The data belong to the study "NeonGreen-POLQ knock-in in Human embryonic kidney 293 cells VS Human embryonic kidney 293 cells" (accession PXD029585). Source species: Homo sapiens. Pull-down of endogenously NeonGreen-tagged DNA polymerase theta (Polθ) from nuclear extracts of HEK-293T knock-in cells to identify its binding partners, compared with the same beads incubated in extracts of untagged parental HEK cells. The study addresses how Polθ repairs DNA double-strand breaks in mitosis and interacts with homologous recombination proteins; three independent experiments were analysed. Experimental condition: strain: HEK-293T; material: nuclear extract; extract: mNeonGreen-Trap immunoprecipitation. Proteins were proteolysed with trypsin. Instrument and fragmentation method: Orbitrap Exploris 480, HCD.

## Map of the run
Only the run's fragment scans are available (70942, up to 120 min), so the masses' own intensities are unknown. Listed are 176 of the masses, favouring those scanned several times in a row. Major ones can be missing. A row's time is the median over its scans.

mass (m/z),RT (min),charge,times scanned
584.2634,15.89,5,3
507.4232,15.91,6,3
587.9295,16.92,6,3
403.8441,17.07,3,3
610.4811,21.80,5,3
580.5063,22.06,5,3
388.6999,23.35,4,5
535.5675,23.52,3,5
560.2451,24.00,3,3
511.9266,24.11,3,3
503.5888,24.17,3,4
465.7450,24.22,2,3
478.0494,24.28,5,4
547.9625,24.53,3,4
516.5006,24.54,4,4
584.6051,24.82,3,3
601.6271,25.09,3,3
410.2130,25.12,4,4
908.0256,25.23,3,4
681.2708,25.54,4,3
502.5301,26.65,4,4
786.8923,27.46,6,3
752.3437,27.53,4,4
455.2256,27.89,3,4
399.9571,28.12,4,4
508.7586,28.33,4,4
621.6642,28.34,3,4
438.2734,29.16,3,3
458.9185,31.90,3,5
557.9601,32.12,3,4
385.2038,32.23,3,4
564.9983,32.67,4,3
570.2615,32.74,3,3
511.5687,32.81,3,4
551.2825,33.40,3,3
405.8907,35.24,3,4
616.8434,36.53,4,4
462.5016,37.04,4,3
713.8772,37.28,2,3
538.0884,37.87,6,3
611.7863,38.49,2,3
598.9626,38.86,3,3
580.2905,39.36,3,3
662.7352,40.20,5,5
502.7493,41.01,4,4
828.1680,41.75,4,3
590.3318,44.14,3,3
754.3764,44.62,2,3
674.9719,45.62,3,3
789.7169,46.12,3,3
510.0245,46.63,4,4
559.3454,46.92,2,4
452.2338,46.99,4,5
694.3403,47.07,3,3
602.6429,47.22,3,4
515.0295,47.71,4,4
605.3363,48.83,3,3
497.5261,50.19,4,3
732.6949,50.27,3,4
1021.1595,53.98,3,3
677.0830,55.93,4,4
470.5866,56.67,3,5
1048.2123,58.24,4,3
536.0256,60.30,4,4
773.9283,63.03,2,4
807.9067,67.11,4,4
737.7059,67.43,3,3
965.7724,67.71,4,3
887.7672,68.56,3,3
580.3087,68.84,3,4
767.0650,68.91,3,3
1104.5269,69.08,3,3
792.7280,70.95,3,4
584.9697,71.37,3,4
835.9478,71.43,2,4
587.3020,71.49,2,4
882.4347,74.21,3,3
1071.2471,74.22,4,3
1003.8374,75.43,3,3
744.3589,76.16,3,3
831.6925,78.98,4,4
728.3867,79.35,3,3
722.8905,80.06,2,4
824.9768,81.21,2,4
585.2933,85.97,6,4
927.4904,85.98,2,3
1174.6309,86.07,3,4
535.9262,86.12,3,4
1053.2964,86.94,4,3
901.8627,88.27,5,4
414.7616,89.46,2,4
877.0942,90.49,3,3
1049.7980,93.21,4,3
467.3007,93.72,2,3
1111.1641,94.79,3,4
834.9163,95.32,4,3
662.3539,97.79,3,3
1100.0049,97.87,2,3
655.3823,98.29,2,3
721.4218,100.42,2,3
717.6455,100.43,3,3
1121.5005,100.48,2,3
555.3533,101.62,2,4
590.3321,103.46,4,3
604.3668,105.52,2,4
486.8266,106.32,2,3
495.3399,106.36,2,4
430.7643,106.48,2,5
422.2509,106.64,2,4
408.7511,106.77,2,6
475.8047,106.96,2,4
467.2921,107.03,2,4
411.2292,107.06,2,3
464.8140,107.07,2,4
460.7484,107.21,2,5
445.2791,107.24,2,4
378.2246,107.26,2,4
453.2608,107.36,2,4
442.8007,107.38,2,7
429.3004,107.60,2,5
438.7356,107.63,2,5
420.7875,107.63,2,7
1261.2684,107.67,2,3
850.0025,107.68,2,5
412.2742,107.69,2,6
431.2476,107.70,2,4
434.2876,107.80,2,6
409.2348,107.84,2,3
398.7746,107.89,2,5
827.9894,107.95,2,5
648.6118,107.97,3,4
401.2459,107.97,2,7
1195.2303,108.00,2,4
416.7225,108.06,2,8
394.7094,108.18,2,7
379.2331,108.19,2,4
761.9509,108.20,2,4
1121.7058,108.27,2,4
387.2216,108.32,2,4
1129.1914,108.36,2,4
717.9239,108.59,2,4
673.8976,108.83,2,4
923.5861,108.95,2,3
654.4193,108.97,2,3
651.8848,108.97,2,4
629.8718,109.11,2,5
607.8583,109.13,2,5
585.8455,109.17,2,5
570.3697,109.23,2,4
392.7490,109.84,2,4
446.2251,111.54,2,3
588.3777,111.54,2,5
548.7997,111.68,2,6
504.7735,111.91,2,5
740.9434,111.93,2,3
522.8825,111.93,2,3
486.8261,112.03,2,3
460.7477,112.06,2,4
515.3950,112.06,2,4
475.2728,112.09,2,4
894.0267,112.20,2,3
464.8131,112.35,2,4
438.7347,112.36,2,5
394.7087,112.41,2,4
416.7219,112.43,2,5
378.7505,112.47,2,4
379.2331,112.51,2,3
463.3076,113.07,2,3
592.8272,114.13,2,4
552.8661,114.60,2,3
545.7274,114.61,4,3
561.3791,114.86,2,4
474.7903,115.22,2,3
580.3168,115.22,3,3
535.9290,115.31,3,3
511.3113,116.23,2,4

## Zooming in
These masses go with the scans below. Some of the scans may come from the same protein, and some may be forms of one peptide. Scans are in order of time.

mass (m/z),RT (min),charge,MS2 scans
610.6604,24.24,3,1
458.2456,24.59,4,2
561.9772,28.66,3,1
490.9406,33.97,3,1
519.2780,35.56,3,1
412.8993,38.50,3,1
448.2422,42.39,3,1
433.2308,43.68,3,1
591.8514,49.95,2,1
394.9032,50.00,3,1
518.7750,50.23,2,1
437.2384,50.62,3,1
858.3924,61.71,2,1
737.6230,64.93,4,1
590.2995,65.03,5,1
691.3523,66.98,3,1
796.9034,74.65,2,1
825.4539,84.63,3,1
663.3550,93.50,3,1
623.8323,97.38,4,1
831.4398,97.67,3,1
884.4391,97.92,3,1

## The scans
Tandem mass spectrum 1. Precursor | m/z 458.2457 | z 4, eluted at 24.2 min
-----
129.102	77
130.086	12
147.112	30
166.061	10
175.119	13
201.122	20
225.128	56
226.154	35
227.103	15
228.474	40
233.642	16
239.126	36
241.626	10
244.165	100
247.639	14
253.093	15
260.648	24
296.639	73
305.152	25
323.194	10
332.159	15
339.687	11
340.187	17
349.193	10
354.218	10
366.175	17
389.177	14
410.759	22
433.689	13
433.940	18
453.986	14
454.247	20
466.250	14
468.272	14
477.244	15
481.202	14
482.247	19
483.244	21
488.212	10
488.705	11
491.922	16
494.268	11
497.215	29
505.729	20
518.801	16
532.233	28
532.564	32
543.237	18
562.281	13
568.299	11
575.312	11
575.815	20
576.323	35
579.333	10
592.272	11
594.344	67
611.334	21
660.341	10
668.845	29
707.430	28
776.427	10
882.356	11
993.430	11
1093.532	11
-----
Identified fragments:
y1: 147.112
y2: 244.165
y5: 594.344
y6: 707.430
y6²⁺: 354.218
y7²⁺: 410.759
y8²⁺: 468.272
y9²⁺: 518.801
y10²⁺: 575.815
y11²⁺: 611.334
y12²⁺: 668.845
y13³⁺: 491.922
b4: 494.268
b4²⁺: 247.639
b5²⁺: 305.152
b9²⁺: 505.729
y1-H2O: 129.102
y1-NH3: 130.086
y2-H2O: 226.154
y12-NH3²⁺: 660.341
b2-NH3: 227.103
b3-NH3: 340.187
b4-NH3: 477.244
b4-NH3²⁺: 239.126
b5-NH3: 592.272
b5-NH3²⁺: 296.639
b6-NH3²⁺: 332.159
b7-NH3²⁺: 389.177
b9-NH3: 993.430
b9-NH3²⁺: 497.215
parent-NH3⁴⁺: 453.986
internal HD: 253.093
internal DLH: 366.175
internal DLHD: 481.202
Best match: KDLHDANTDLIGRHPK
Assignment confidence: 99%
Competing matches: none

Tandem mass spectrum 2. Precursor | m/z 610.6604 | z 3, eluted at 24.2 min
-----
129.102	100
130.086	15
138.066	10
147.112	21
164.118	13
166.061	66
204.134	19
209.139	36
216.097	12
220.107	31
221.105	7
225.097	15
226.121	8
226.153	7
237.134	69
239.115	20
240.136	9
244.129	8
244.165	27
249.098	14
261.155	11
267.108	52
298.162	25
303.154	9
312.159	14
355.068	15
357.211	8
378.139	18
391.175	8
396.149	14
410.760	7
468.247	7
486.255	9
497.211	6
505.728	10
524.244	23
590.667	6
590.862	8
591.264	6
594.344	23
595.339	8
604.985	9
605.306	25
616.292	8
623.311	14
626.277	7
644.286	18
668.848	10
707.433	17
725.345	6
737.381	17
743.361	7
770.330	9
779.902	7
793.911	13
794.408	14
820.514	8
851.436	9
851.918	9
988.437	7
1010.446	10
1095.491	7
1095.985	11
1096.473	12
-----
Same neutral mass as scan 1, in a different charge state and at about the same time. Shared peaks include scan 1's b9²⁺, y1, y2, y5, y6, y7²⁺ and y12²⁺.
Identified fragments:
y1: 147.112
y2: 244.165
y5: 594.344
y6: 707.433
y7: 820.514
y7²⁺: 410.760
y12²⁺: 668.848
y13²⁺: 737.381
y15²⁺: 851.436
b2: 244.129
b3: 357.211
b9: 1010.446
b9²⁺: 505.728
b14²⁺: 793.911
y1-H2O: 129.102
y1-NH3: 130.086
y2-H2O: 226.153
b2-H2O: 226.121
b9-NH3²⁺: 497.211
parent-NH3³⁺: 604.985
b14²⁺ isotope: 794.408
Best match: KDLHDANTDLIGRHPK
Assignment confidence: 99%
Competing matches: none

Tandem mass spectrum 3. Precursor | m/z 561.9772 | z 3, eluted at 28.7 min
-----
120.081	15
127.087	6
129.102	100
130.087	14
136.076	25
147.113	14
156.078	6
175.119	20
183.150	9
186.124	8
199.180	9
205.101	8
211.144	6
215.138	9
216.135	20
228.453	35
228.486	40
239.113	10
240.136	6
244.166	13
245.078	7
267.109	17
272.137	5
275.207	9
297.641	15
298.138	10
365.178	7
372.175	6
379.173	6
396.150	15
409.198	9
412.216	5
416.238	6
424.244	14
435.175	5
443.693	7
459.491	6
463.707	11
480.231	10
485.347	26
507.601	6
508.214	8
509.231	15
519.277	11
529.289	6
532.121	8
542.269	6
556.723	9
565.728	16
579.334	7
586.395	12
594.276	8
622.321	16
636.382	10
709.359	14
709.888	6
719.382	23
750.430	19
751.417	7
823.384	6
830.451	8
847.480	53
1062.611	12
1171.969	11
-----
Identified fragments:
y1: 147.113
y5: 636.382
y6: 750.430
y7: 847.480
y7²⁺: 424.244
y9: 1062.611
b2: 267.109
b3: 396.150
b4: 509.231
b5: 622.321
b6: 709.359
y1-H2O: 129.102
y1-NH3: 130.087
y7-NH3: 830.451
y10-H2O²⁺: 579.334
a2: 239.113
internal EEL: 372.175
Y immonium: 136.076
Best match: HEELLSKPNGIYRK
Assignment confidence: 99%
Competing matches: none

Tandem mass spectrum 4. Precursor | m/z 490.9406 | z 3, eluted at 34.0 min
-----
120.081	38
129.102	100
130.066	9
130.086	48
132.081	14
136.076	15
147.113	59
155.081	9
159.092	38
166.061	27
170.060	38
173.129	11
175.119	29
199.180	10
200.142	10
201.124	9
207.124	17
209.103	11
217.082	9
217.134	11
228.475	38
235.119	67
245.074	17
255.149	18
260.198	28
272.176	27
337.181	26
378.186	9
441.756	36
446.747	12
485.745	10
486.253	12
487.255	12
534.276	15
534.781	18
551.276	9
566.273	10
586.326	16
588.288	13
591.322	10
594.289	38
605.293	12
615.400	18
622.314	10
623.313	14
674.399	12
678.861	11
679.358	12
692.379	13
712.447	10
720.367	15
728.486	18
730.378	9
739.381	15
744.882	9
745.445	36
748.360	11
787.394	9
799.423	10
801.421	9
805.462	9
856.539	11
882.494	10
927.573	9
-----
Identified fragments:
y1: 147.113
y5: 615.400
y6: 728.486
y7: 856.539
y8: 927.573
y10²⁺: 586.326
y1-H2O: 129.102
y1-NH3: 130.086
a2: 272.176
W immonium: 159.092
Best match: WIDEAQLSRPKK
Assignment confidence: 99%
Competing matches: none

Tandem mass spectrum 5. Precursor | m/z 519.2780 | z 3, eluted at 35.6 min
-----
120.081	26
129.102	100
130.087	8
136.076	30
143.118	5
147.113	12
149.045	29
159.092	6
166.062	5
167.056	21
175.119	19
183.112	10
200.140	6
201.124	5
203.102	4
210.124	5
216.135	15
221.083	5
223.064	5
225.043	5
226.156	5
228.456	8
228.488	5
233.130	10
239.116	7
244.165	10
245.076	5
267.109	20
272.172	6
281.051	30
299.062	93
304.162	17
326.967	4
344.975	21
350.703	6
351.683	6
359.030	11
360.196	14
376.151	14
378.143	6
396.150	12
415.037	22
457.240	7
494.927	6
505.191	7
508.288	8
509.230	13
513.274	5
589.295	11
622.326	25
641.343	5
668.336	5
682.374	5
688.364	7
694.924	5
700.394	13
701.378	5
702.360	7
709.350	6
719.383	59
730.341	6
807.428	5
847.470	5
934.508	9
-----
Relative to scan 3, the neutral mass is about 128.10 Da lighter. The peaks in common include that scan's b2, b3, b4, b5 and b6. Shifted by that mass, divided by the ion's charge: that scan's y5 to 508.288 (y4 here), y7 to 719.383 (y6 here), y7²⁺ to 360.196 (y6²⁺ here).
Identified fragments:
y1: 175.119
y4: 508.288
y6: 719.383
y6²⁺: 360.196
y7: 847.470
b2: 267.109
b3: 396.150
b4: 509.230
b5: 622.326
b6: 709.350
b8: 934.508
y6-NH3: 702.360
y6-NH3²⁺: 351.683
y12-NH3²⁺: 701.378
b3-H2O: 378.143
a2: 239.116
parent-H2O³⁺: 513.274
Y immonium: 136.076
Best match: HEELLSKPNGIYR
Assignment confidence: 99%
Competing matches: none

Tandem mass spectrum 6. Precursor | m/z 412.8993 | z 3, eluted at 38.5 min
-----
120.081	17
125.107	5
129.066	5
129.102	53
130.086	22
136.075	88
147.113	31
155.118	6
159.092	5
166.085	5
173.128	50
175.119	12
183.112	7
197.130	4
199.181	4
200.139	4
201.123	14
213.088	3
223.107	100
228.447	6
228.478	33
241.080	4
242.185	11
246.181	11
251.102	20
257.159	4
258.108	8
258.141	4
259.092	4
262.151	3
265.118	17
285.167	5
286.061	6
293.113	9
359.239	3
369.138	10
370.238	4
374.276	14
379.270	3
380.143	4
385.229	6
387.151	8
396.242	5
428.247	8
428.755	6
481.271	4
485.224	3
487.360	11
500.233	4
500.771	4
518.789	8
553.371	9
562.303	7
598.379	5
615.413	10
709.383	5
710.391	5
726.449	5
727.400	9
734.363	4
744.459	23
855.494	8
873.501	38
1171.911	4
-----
Identified fragments:
y1: 147.113
y2: 246.181
y3: 374.276
y4: 487.360
y5: 615.413
y6: 744.459
y7: 873.501
y8²⁺: 518.789
y9²⁺: 562.303
b2: 201.123
y1-H2O: 129.102
y1-NH3: 130.086
y6-H2O: 726.449
y7-H2O: 855.494
y7-H2O²⁺: 428.247
b2-H2O: 183.112
a2: 173.128
internal SY-CO: 223.107
internal EE-H2O: 241.080
internal LK: 242.185
internal SY: 251.102
internal EQ: 258.108
internal EE: 259.092
internal YE-CO: 265.118
internal YE: 293.113
internal EEQ-H2O: 369.138
internal SYE: 380.143
internal EEQ: 387.151
internal EEQL: 500.233
Y immonium: 136.075
Best match: LSYEEQLKVK
Assignment confidence: 99%
Competing matches: none

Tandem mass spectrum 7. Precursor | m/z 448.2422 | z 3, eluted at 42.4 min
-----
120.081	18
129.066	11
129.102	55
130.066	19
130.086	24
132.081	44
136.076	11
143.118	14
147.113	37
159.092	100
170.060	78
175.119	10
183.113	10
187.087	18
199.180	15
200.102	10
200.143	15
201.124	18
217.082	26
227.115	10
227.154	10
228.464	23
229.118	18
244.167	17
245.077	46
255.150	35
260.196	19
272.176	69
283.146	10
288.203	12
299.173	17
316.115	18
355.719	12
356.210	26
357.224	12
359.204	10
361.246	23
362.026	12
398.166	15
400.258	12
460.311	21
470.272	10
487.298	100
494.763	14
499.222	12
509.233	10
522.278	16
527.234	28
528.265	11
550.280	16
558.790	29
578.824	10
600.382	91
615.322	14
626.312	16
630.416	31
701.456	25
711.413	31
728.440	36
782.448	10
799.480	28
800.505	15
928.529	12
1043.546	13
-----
Compared with scan 4, this peptide measures about 128.10 Da lighter. The peaks in common include scan 4's y1. Moved by the same mass, divided by the ion's charge: scan 4's y5 to 487.298 (y4 here), y6 to 600.382 (y5 here), y7 to 728.440 (y6 here), y8 to 799.480 (y7 here), y10²⁺ to 522.278 (y9²⁺ here).
Identified fragments:
y1: 147.113
y2: 244.167
y4: 487.298
y5: 600.382
y6: 728.440
y7: 799.480
y8: 928.529
y9: 1043.546
y9²⁺: 522.278
y10²⁺: 578.824
b9²⁺: 550.280
y1-H2O: 129.102
y1-NH3: 130.086
y4-NH3: 470.272
y6-NH3: 711.413
y6-H2O²⁺: 355.719
y6-NH3²⁺: 356.210
y7-NH3: 782.448
a2: 272.176
internal LS-H2O: 183.113
internal AQ: 200.102
internal LS: 201.124
internal DE-CO: 217.082
internal ID: 229.118
internal DE: 245.077
internal DEA: 316.115
internal LSR: 357.224
W immonium: 159.092
Best match: WIDEAQLSRPK
Assignment confidence: 99%
Competing matches: none
Apparently also in the isolation window: QTGKEVAGLVTLK [z=3] - y2 260.196, y3 361.246, y4 460.311, y6 630.416, y7 701.456

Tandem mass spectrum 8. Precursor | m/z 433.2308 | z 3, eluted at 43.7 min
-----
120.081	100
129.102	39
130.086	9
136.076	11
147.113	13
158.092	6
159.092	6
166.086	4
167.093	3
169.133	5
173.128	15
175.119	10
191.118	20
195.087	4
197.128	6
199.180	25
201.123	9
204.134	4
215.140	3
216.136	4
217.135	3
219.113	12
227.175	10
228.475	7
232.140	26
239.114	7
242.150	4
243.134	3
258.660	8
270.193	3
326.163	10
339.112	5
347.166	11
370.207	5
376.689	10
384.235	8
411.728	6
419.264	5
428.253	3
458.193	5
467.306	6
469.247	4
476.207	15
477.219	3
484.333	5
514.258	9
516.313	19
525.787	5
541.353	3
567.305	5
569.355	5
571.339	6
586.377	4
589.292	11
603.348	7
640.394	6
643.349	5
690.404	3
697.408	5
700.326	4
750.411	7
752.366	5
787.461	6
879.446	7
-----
Identified fragments:
y1: 147.113
y4: 419.264
y5: 516.313
y5²⁺: 258.660
y6: 603.348
y7: 750.411
y8: 879.446
b2: 219.113
y1-H2O: 129.102
y1-NH3: 130.086
y11-NH3²⁺: 567.305
a2: 191.118
internal PGSK: 370.207
F immonium: 120.081
Best match: FASLEFSPGSKK
Assignment confidence: 99%
Competing matches: none

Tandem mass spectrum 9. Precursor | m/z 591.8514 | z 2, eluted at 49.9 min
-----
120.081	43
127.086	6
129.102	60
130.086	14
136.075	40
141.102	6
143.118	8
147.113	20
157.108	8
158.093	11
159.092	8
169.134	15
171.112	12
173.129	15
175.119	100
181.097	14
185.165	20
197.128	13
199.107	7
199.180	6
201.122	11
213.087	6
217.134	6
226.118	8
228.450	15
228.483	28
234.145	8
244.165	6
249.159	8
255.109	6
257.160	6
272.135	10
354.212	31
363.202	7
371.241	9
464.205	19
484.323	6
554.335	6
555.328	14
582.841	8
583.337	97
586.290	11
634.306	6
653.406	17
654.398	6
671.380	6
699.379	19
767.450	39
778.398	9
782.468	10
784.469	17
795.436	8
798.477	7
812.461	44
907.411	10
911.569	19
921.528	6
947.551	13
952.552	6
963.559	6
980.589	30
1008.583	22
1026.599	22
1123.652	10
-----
Identified fragments:
y1: 175.119
y3: 371.241
y4: 484.323
y7: 798.477
y8: 911.569
y9: 1026.599
b2: 272.135
b5: 586.290
b6: 699.379
b7: 812.461
b9: 1008.583
y1-H2O: 157.108
y1-NH3: 158.093
y2-NH3: 257.160
y3-NH3: 354.212
b2-NH3: 255.109
b7-NH3: 795.436
a6: 671.380
a7: 784.469
a9: 980.589
parent-H2O²⁺: 582.841
parent-NH3²⁺: 583.337
internal PV-CO: 169.134
internal SI-CO: 173.129
internal PV: 197.128
internal SI: 201.122
Best match: RDLNSILPVR
Assignment confidence: 99%
Competing matches: none

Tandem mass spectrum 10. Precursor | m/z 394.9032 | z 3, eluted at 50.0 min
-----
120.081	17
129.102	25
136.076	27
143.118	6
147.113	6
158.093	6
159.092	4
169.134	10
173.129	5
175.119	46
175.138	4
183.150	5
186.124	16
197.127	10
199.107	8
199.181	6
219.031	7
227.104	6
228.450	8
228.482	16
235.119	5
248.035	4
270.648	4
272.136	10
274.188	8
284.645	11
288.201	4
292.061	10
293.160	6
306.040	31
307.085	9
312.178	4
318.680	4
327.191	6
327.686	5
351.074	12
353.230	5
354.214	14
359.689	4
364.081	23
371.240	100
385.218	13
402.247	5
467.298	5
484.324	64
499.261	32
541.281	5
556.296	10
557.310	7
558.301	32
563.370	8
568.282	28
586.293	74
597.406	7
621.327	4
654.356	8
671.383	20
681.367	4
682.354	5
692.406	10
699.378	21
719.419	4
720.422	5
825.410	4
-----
Same neutral mass as scan 9, at another charge and at about the same time. Recurring here: that scan's b2, b5, b6, y1, y3 and y4.
Identified fragments:
y1: 175.119
y2: 274.188
y3: 371.240
y3²⁺: 186.124
y4: 484.324
y5: 597.406
b2: 272.136
b3: 385.218
b4: 499.261
b5: 586.293
b6: 699.378
y1-NH3: 158.093
y3-H2O: 353.230
y3-NH3: 354.214
y4-NH3: 467.298
b5-H2O: 568.282
b5-H2O²⁺: 284.645
b6-H2O: 681.367
b6-NH3: 682.354
a5: 558.301
a6: 671.383
internal PV-CO: 169.134
internal PV: 197.127
Best match: RDLNSILPVR
Assignment confidence: 99%
Competing matches: none

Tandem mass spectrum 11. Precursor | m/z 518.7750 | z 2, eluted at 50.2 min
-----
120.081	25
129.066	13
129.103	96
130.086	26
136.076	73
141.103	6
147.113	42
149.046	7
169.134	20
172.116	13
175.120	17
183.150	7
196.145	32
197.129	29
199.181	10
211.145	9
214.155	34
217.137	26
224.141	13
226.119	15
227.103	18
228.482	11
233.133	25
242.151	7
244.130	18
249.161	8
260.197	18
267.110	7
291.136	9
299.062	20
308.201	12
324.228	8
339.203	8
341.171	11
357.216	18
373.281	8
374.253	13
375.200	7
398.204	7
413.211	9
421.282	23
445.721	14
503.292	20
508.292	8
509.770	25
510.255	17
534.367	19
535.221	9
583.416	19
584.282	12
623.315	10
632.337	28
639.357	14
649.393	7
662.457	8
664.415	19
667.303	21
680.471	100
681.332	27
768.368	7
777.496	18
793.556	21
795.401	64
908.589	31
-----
Identified fragments:
y1: 147.113
y3: 374.253
y4: 503.292
y5: 632.337
b7²⁺: 445.721
y1-H2O: 129.103
y1-NH3: 130.086
parent-H2O²⁺: 509.770
parent-NH3²⁺: 510.255
F immonium: 120.081
Best match: KEFEEARK
Assignment confidence: 80%
Competing matches: none
Apparently also in the isolation window: KDLPPLLLK [z=2] - b2 244.130, y2 260.197, b3 357.216, y3 373.281, y5 583.416, y6 680.471, y7 793.556, y8 908.589

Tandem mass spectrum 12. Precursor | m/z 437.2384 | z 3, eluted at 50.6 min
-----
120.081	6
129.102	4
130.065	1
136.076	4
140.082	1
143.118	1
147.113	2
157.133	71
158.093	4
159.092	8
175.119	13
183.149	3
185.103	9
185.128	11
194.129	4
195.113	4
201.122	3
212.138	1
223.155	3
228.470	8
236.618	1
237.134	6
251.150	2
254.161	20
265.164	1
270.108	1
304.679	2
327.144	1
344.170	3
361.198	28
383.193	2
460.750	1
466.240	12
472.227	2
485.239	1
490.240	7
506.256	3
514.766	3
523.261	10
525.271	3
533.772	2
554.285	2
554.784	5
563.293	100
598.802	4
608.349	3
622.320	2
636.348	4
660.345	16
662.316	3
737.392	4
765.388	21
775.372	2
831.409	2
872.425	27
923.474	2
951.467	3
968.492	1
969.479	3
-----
Identified fragments:
y1: 175.119
y2: 361.198
y3: 490.240
y5: 660.345
y6: 775.372
y7: 872.425
y8²⁺: 514.766
y9²⁺: 563.293
b2: 185.128
y1-NH3: 158.093
y2-NH3: 344.170
y3-H2O: 472.227
y3-H2O²⁺: 236.618
y8-NH3²⁺: 506.256
y9-H2O²⁺: 554.285
y9-NH3²⁺: 554.784
a2: 157.133
internal PR: 254.161
internal PDG: 270.108
internal PDGI: 383.193
internal PRPD: 466.240
internal PRPDG: 523.261
internal PRPDGI: 636.348
W immonium: 159.092
Best match: AIPRPDGIEWR
Assignment confidence: 99%
Competing matches: none

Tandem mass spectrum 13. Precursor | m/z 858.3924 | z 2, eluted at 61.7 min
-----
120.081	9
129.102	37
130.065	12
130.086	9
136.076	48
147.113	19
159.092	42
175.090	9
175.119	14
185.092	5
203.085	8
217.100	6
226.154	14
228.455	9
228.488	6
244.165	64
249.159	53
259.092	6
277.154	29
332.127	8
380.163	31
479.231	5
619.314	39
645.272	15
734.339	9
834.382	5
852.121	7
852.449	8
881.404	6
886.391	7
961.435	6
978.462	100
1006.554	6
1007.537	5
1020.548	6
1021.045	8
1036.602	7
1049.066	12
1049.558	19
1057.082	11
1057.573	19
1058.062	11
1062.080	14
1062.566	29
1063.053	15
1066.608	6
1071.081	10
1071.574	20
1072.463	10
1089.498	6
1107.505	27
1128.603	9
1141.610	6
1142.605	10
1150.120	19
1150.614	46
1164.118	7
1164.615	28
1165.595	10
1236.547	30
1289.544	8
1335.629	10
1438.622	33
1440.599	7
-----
Identified fragments:
y1: 175.119
y6: 619.314
y7: 734.339
y8: 881.404
y9: 978.462
y10: 1107.505
y11: 1236.547
y13: 1438.622
b2: 277.154
b3: 380.163
b4: 479.231
y9-NH3: 961.435
y10-H2O: 1089.498
a2: 249.159
internal CV-CO: 175.090
internal CV: 203.085
internal IC: 217.100
internal EE: 259.092
internal CVE: 332.127
F immonium: 120.081
Y immonium: 136.076
Best match: YICVEEPFDGTNTAR selected as M+1
Assignment confidence: 99%
Competing matches: none

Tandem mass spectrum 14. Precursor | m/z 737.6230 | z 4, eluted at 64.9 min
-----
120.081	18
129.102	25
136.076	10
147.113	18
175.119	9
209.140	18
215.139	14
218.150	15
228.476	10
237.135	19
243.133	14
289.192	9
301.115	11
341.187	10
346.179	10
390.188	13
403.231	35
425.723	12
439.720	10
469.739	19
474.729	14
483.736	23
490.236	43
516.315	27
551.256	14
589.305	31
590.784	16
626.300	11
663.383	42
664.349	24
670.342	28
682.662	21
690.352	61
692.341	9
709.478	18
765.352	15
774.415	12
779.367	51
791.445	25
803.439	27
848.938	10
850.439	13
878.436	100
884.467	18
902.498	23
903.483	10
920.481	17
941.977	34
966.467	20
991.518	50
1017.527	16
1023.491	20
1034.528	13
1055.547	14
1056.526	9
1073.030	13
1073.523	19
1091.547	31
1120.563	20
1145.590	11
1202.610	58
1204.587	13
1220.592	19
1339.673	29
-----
Identified fragments:
y1: 175.119
y5: 490.236
y6: 589.305
y7: 690.352
y8: 803.439
y9: 902.498
y10: 1017.527
y11: 1145.590
y12: 1202.610
y13: 1339.673
y13²⁺: 670.342
y16²⁺: 848.938
y17²⁺: 884.467
y18²⁺: 941.977
y19²⁺: 991.518
y21²⁺: 1055.547
b2: 237.135
b10: 966.467
b10²⁺: 483.736
b12²⁺: 590.784
b13²⁺: 626.300
b20²⁺: 1023.491
b20³⁺: 682.662
b21²⁺: 1073.030
y15-H2O²⁺: 774.415
b7-NH3: 692.341
b7-H2O²⁺: 346.179
b10-H2O²⁺: 474.729
b22-H2O²⁺: 1120.563
a2: 209.140
internal IT: 215.139
internal GQD: 301.115
b21²⁺ isotope: 1073.523
Best match: HVDKGTAEGAVDAMLLHGQDVITVSNGGR
Assignment confidence: 99%
Competing matches: none
Apparently also in the isolation window: LGEHNIDVLEGNEQFINAAK [z=3] - y1 147.113, y2 218.150, y4 403.231, y5 516.315, b5 551.256, y6 663.383, b7 779.367, y7 791.445, b8 878.436, y8 920.481, y9 1034.528, y10 1091.547, y11 1220.592

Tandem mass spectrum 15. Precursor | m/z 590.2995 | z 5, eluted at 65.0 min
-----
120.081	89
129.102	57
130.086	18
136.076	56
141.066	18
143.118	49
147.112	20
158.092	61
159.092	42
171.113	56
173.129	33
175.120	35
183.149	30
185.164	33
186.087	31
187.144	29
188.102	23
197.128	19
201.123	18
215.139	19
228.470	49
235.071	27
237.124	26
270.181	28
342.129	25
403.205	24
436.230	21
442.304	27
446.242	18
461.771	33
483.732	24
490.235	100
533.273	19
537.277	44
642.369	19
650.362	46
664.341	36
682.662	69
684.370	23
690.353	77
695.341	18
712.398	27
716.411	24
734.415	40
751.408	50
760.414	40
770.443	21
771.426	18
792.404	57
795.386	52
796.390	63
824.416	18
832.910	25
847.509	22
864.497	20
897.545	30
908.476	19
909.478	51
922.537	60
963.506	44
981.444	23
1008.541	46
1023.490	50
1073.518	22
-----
The same neutral mass as scan 14, in a different charge state and at about the same time. Recurring here: that scan's b10²⁺, b20²⁺, b20³⁺, y1, y5 and y7.
Identified fragments:
y1: 175.120
y4: 403.205
y5: 490.235
y7: 690.353
b5: 537.277
b7³⁺: 237.124
b10²⁺: 483.732
b11²⁺: 533.273
b20²⁺: 1023.490
b20³⁺: 682.662
y1-NH3: 158.092
b16-NH3²⁺: 796.390
internal LHGQ: 436.230
Best match: HVDKGTAEGAVDAMLLHGQDVITVSNGGR
Assignment confidence: 90%
Competing matches: none
Apparently also in the isolation window: RVLTYTIPISNPLGPK [z=3] - y1 147.112, y7 712.398, b6 734.415, b7 847.509, y9 922.537

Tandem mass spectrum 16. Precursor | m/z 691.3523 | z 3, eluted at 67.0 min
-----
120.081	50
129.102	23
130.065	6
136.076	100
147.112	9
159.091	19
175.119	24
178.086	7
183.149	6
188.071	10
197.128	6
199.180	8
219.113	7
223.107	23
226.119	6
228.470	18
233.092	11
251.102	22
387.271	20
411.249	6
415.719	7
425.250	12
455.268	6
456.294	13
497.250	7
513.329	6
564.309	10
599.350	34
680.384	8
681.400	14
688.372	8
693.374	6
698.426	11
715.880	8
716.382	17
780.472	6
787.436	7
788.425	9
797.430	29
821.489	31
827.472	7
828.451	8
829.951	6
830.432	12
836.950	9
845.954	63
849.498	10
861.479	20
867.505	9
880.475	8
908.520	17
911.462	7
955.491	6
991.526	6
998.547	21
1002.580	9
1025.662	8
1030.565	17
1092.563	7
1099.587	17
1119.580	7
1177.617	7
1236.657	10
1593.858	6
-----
Identified fragments:
y1: 175.119
y3: 387.271
y5: 599.350
y6: 698.426
y7: 861.479
y8: 998.547
y9: 1099.587
y10: 1236.657
y13: 1593.858
y13²⁺: 797.430
y14²⁺: 845.954
y14³⁺: 564.309
y15²⁺: 911.462
b2: 251.102
y6-NH3: 681.400
y13-H2O²⁺: 788.425
y14-H2O²⁺: 836.950
b2-H2O: 233.092
a2: 223.107
internal VP: 197.128
internal PPLF: 455.268
internal HYVP: 497.250
internal PPLFHT: 693.374
F immonium: 120.081
Y immonium: 136.076
Best match: YSMPPLFHTHYVPDIVR
Assignment confidence: 99%
Competing matches: none

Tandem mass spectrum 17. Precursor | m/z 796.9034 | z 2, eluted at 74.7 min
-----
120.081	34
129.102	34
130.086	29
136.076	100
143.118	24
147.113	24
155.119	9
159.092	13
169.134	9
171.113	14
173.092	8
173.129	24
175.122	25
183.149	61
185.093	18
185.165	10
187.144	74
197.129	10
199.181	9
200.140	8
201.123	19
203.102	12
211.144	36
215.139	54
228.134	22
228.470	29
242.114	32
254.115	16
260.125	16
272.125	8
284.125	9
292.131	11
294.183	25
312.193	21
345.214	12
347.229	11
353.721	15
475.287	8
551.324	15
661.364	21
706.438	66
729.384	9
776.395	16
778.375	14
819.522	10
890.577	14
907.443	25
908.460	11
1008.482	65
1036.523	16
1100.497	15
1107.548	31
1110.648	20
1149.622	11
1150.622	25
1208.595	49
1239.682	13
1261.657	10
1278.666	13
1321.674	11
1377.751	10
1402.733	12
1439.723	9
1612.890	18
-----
Identified fragments:
y1: 147.113
y3: 347.229
y4: 475.287
y5: 661.364
y6: 776.395
y7: 907.443
y8: 1008.482
y9: 1107.548
y10: 1208.595
y11: 1321.674
b3: 272.125
y1-H2O: 129.102
y1-NH3: 130.086
b3-H2O: 254.115
b10-H2O: 1100.497
internal PLT-H2O: 294.183
internal PLT: 312.193
W immonium: 159.092
Best match: SSPLTVTMDWQSIK
Assignment confidence: 99%
Competing matches: none
Apparently also in the isolation window: TTGIVMDSGDGVTHTVPIYEGYALPHAILR [z=4] - b2 203.102, b3 260.125, y6 706.438, y7 819.522, y10 1110.648, y11 1239.682, y14 1612.890

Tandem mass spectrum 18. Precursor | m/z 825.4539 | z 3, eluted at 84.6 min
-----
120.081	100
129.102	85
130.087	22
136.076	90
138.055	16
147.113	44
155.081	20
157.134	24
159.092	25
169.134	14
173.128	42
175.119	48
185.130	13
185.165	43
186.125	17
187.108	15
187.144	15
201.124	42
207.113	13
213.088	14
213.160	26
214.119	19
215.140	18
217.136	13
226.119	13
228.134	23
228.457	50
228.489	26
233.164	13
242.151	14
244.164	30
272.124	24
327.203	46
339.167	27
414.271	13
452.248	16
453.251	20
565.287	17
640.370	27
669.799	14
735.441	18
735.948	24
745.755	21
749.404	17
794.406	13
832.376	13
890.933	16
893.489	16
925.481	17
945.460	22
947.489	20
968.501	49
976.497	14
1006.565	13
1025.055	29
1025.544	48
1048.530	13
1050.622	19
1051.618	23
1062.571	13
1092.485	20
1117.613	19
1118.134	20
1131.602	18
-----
Identified fragments:
y1: 147.113
y2: 244.164
y17²⁺: 968.501
y18²⁺: 1025.055
y20²⁺: 1131.602
b2: 213.160
b3: 327.203
y1-H2O: 129.102
y1-NH3: 130.087
a2: 185.165
F immonium: 120.081
Best match: VLNVISLEFSDTRLSNLVETPK
Assignment confidence: 90%
Competing matches: none

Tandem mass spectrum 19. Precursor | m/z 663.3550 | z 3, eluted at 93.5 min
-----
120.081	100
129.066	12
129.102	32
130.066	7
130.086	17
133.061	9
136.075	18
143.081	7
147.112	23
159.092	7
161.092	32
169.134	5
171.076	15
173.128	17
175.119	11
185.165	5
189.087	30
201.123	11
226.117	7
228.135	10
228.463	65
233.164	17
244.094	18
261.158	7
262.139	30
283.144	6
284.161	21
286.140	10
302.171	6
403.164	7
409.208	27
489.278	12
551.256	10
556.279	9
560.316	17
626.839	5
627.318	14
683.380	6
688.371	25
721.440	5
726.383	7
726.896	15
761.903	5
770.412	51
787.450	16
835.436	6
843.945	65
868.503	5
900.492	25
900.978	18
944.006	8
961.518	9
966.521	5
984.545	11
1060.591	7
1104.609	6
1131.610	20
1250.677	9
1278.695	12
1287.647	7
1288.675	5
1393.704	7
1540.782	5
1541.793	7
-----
Identified fragments:
y1: 147.112
y2: 262.139
y3: 409.208
y4: 556.279
y5: 627.318
y6: 726.383
y10²⁺: 626.839
y11²⁺: 683.380
y12²⁺: 726.896
y13²⁺: 770.412
y14²⁺: 843.945
y15²⁺: 900.492
y16²⁺: 944.006
b2: 189.087
b3: 302.171
y1-H2O: 129.102
y1-NH3: 130.086
y13-NH3²⁺: 761.903
y14-NH3²⁺: 835.436
b2-H2O: 171.076
b3-H2O: 284.161
a2: 161.092
internal SL-CO: 173.128
internal SL: 201.123
internal LF-CO: 233.164
internal LF: 261.158
F immonium: 120.081
Best match: TSLFSSILRQEVAFFDK
Assignment confidence: 99%
Competing matches: none

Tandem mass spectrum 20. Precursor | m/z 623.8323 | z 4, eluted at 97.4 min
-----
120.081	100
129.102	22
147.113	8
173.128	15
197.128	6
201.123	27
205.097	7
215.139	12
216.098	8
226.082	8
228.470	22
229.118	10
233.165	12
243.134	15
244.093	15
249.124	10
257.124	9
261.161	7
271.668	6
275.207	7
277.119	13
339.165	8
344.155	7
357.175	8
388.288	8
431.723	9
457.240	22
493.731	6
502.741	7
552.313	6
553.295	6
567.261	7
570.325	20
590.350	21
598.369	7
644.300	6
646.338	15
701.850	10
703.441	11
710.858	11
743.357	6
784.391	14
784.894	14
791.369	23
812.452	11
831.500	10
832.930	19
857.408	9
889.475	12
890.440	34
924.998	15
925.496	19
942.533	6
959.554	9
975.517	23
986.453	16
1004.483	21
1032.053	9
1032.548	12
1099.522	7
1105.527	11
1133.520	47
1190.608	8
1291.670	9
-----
Identified fragments:
y1: 147.113
y2: 275.207
y3: 388.288
y5: 590.350
y6: 703.441
y7: 831.500
y8: 959.554
y11: 1291.670
y11²⁺: 646.338
y12²⁺: 710.858
y13²⁺: 784.391
b2: 201.123
b4: 457.240
b5: 570.325
b7: 812.452
y1-H2O: 129.102
y8-NH3: 942.533
y12-H2O²⁺: 701.850
b5-H2O: 552.313
b5-NH3: 553.295
a2: 173.128
internal SQQ: 344.155
F immonium: 120.081
y13²⁺ isotope: 784.894
Best match: LSQQILELFETCQQQISDLKK
Assignment confidence: 99%
Competing matches: none

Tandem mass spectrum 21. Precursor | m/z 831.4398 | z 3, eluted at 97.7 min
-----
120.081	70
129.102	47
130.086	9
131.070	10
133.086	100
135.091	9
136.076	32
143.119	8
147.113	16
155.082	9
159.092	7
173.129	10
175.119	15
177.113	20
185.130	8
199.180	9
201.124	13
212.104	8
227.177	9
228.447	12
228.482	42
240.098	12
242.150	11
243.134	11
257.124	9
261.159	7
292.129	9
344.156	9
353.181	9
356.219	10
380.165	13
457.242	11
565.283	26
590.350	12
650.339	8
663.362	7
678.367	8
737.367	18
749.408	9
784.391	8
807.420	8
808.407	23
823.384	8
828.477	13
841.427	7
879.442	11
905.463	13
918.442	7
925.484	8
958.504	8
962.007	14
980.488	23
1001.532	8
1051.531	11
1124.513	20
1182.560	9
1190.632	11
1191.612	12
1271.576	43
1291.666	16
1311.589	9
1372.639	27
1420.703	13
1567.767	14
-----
Same neutral mass as scan 20, in a different charge state and at about the same time. Recurring here: that scan's b2, b4, y1, y5, y11 and y13²⁺.
Identified fragments:
y1: 147.113
y5: 590.350
y10: 1190.632
y11: 1291.666
y12: 1420.703
y13: 1567.767
y13²⁺: 784.391
y15²⁺: 905.463
y16²⁺: 962.007
b2: 201.124
b4: 457.242
y1-H2O: 129.102
y1-NH3: 130.086
a2: 173.129
internal SQQ: 344.156
internal ILE: 356.219
F immonium: 120.081
Best match: LSQQILELFETCQQQISDLKK
Assignment confidence: 99%
Competing matches: none
Apparently also in the isolation window: LCYVALDFEQEMATAASSSSLEK [z=3] - b3 380.165, y6 650.339, y7 737.367, y8 808.407, y9 879.442, y10 980.488, y11 1051.531, b10 1182.560, b11 1311.589

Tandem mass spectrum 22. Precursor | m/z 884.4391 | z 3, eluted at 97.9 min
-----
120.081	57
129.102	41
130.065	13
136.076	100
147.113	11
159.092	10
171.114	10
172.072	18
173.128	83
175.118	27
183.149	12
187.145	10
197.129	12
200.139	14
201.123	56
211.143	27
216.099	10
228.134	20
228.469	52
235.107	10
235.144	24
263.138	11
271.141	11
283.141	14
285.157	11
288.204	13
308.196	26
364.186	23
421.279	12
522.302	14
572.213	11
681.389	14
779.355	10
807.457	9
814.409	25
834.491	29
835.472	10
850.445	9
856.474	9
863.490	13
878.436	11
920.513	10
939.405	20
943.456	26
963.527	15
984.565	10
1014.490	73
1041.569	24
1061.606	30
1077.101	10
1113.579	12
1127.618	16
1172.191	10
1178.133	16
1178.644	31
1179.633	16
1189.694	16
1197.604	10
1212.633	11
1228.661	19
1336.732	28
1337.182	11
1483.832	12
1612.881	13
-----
Identified fragments:
y1: 175.118
y2: 288.204
y4: 522.302
y6: 814.409
y7: 943.456
y8: 1014.490
b2: 211.143
b3: 308.196
b4: 421.279
b6: 681.389
b9: 963.527
a2: 183.149
parent-H2O³⁺: 878.436
internal PNA: 283.141
internal NVA: 285.157
F immonium: 120.081
Y immonium: 136.076
Best match: LPPIPYPNAPCFNNVAEYESFLR
Assignment confidence: 99%
Competing matches: none

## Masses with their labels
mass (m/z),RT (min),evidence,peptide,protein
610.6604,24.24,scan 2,KDLHDANTDLIGRHPK,SLC16A1
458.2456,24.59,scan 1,KDLHDANTDLIGRHPK,SLC16A1
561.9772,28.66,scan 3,HEELLSKPNGIYRK,ABCB10
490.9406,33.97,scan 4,WIDEAQLSRPKK,ZIC3
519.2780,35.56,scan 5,HEELLSKPNGIYR,ABCB10
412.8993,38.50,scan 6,LSYEEQLKVK,TRMT2B
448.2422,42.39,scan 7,WIDEAQLSRPK,ZIC3
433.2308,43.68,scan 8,FASLEFSPGSKK,EMC1
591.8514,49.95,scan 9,RDLNSILPVR,TENT2
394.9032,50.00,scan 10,RDLNSILPVR,TENT2
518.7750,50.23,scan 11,KEFEEARK (uncertain),"MAN1B1, if the peptide is right"
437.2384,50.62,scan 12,AIPRPDGIEWR,TENT2
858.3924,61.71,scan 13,YICVEEPFDGTNTAR selected as M+1,TENT2
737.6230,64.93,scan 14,HVDKGTAEGAVDAMLLHGQDVITVSNGGR,EMC1
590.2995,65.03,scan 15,HVDKGTAEGAVDAMLLHGQDVITVSNGGR,EMC1
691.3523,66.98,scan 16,YSMPPLFHTHYVPDIVR,TENT2
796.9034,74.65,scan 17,SSPLTVTMDWQSIK,MCM8
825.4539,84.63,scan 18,VLNVISLEFSDTRLSNLVETPK,PHF8
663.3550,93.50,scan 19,TSLFSSILRQEVAFFDK,ABCB10
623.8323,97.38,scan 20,LSQQILELFETCQQQISDLKK,TENT2
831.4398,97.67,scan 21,LSQQILELFETCQQQISDLKK,TENT2
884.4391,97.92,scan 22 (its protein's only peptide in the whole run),LPPIPYPNAPCFNNVAEYESFLR,LSM11 (rests on one peptide)

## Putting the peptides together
- Scans 3, 5 and 19: 3 peptides of ATP-binding cassette sub-family B member 10, mitochondrial (ABCB10, Q9NRK6). These scans cover residues 249-265 and 715-728 of its 738 residues.
- Scans 4 and 7: 2 peptides of Zinc finger protein ZIC 3 (ZIC3, O60481). These scans cover residues 255-266 of its 467 residues.
- Scans 8, 14 and 15: 2 peptides of ER membrane protein complex subunit 1 (EMC1, Q8N766). These scans cover residues 42-53 and 77-105 of its 993 residues.
- Scans 9, 10, 12, 13, 16, 20 and 21: 5 peptides of Poly(A) RNA polymerase GLD2 (TENT2, Q6PIY7). These scans cover residues 115-131, 156-176, 416-426, 429-443 and 469-478 of its 484 residues.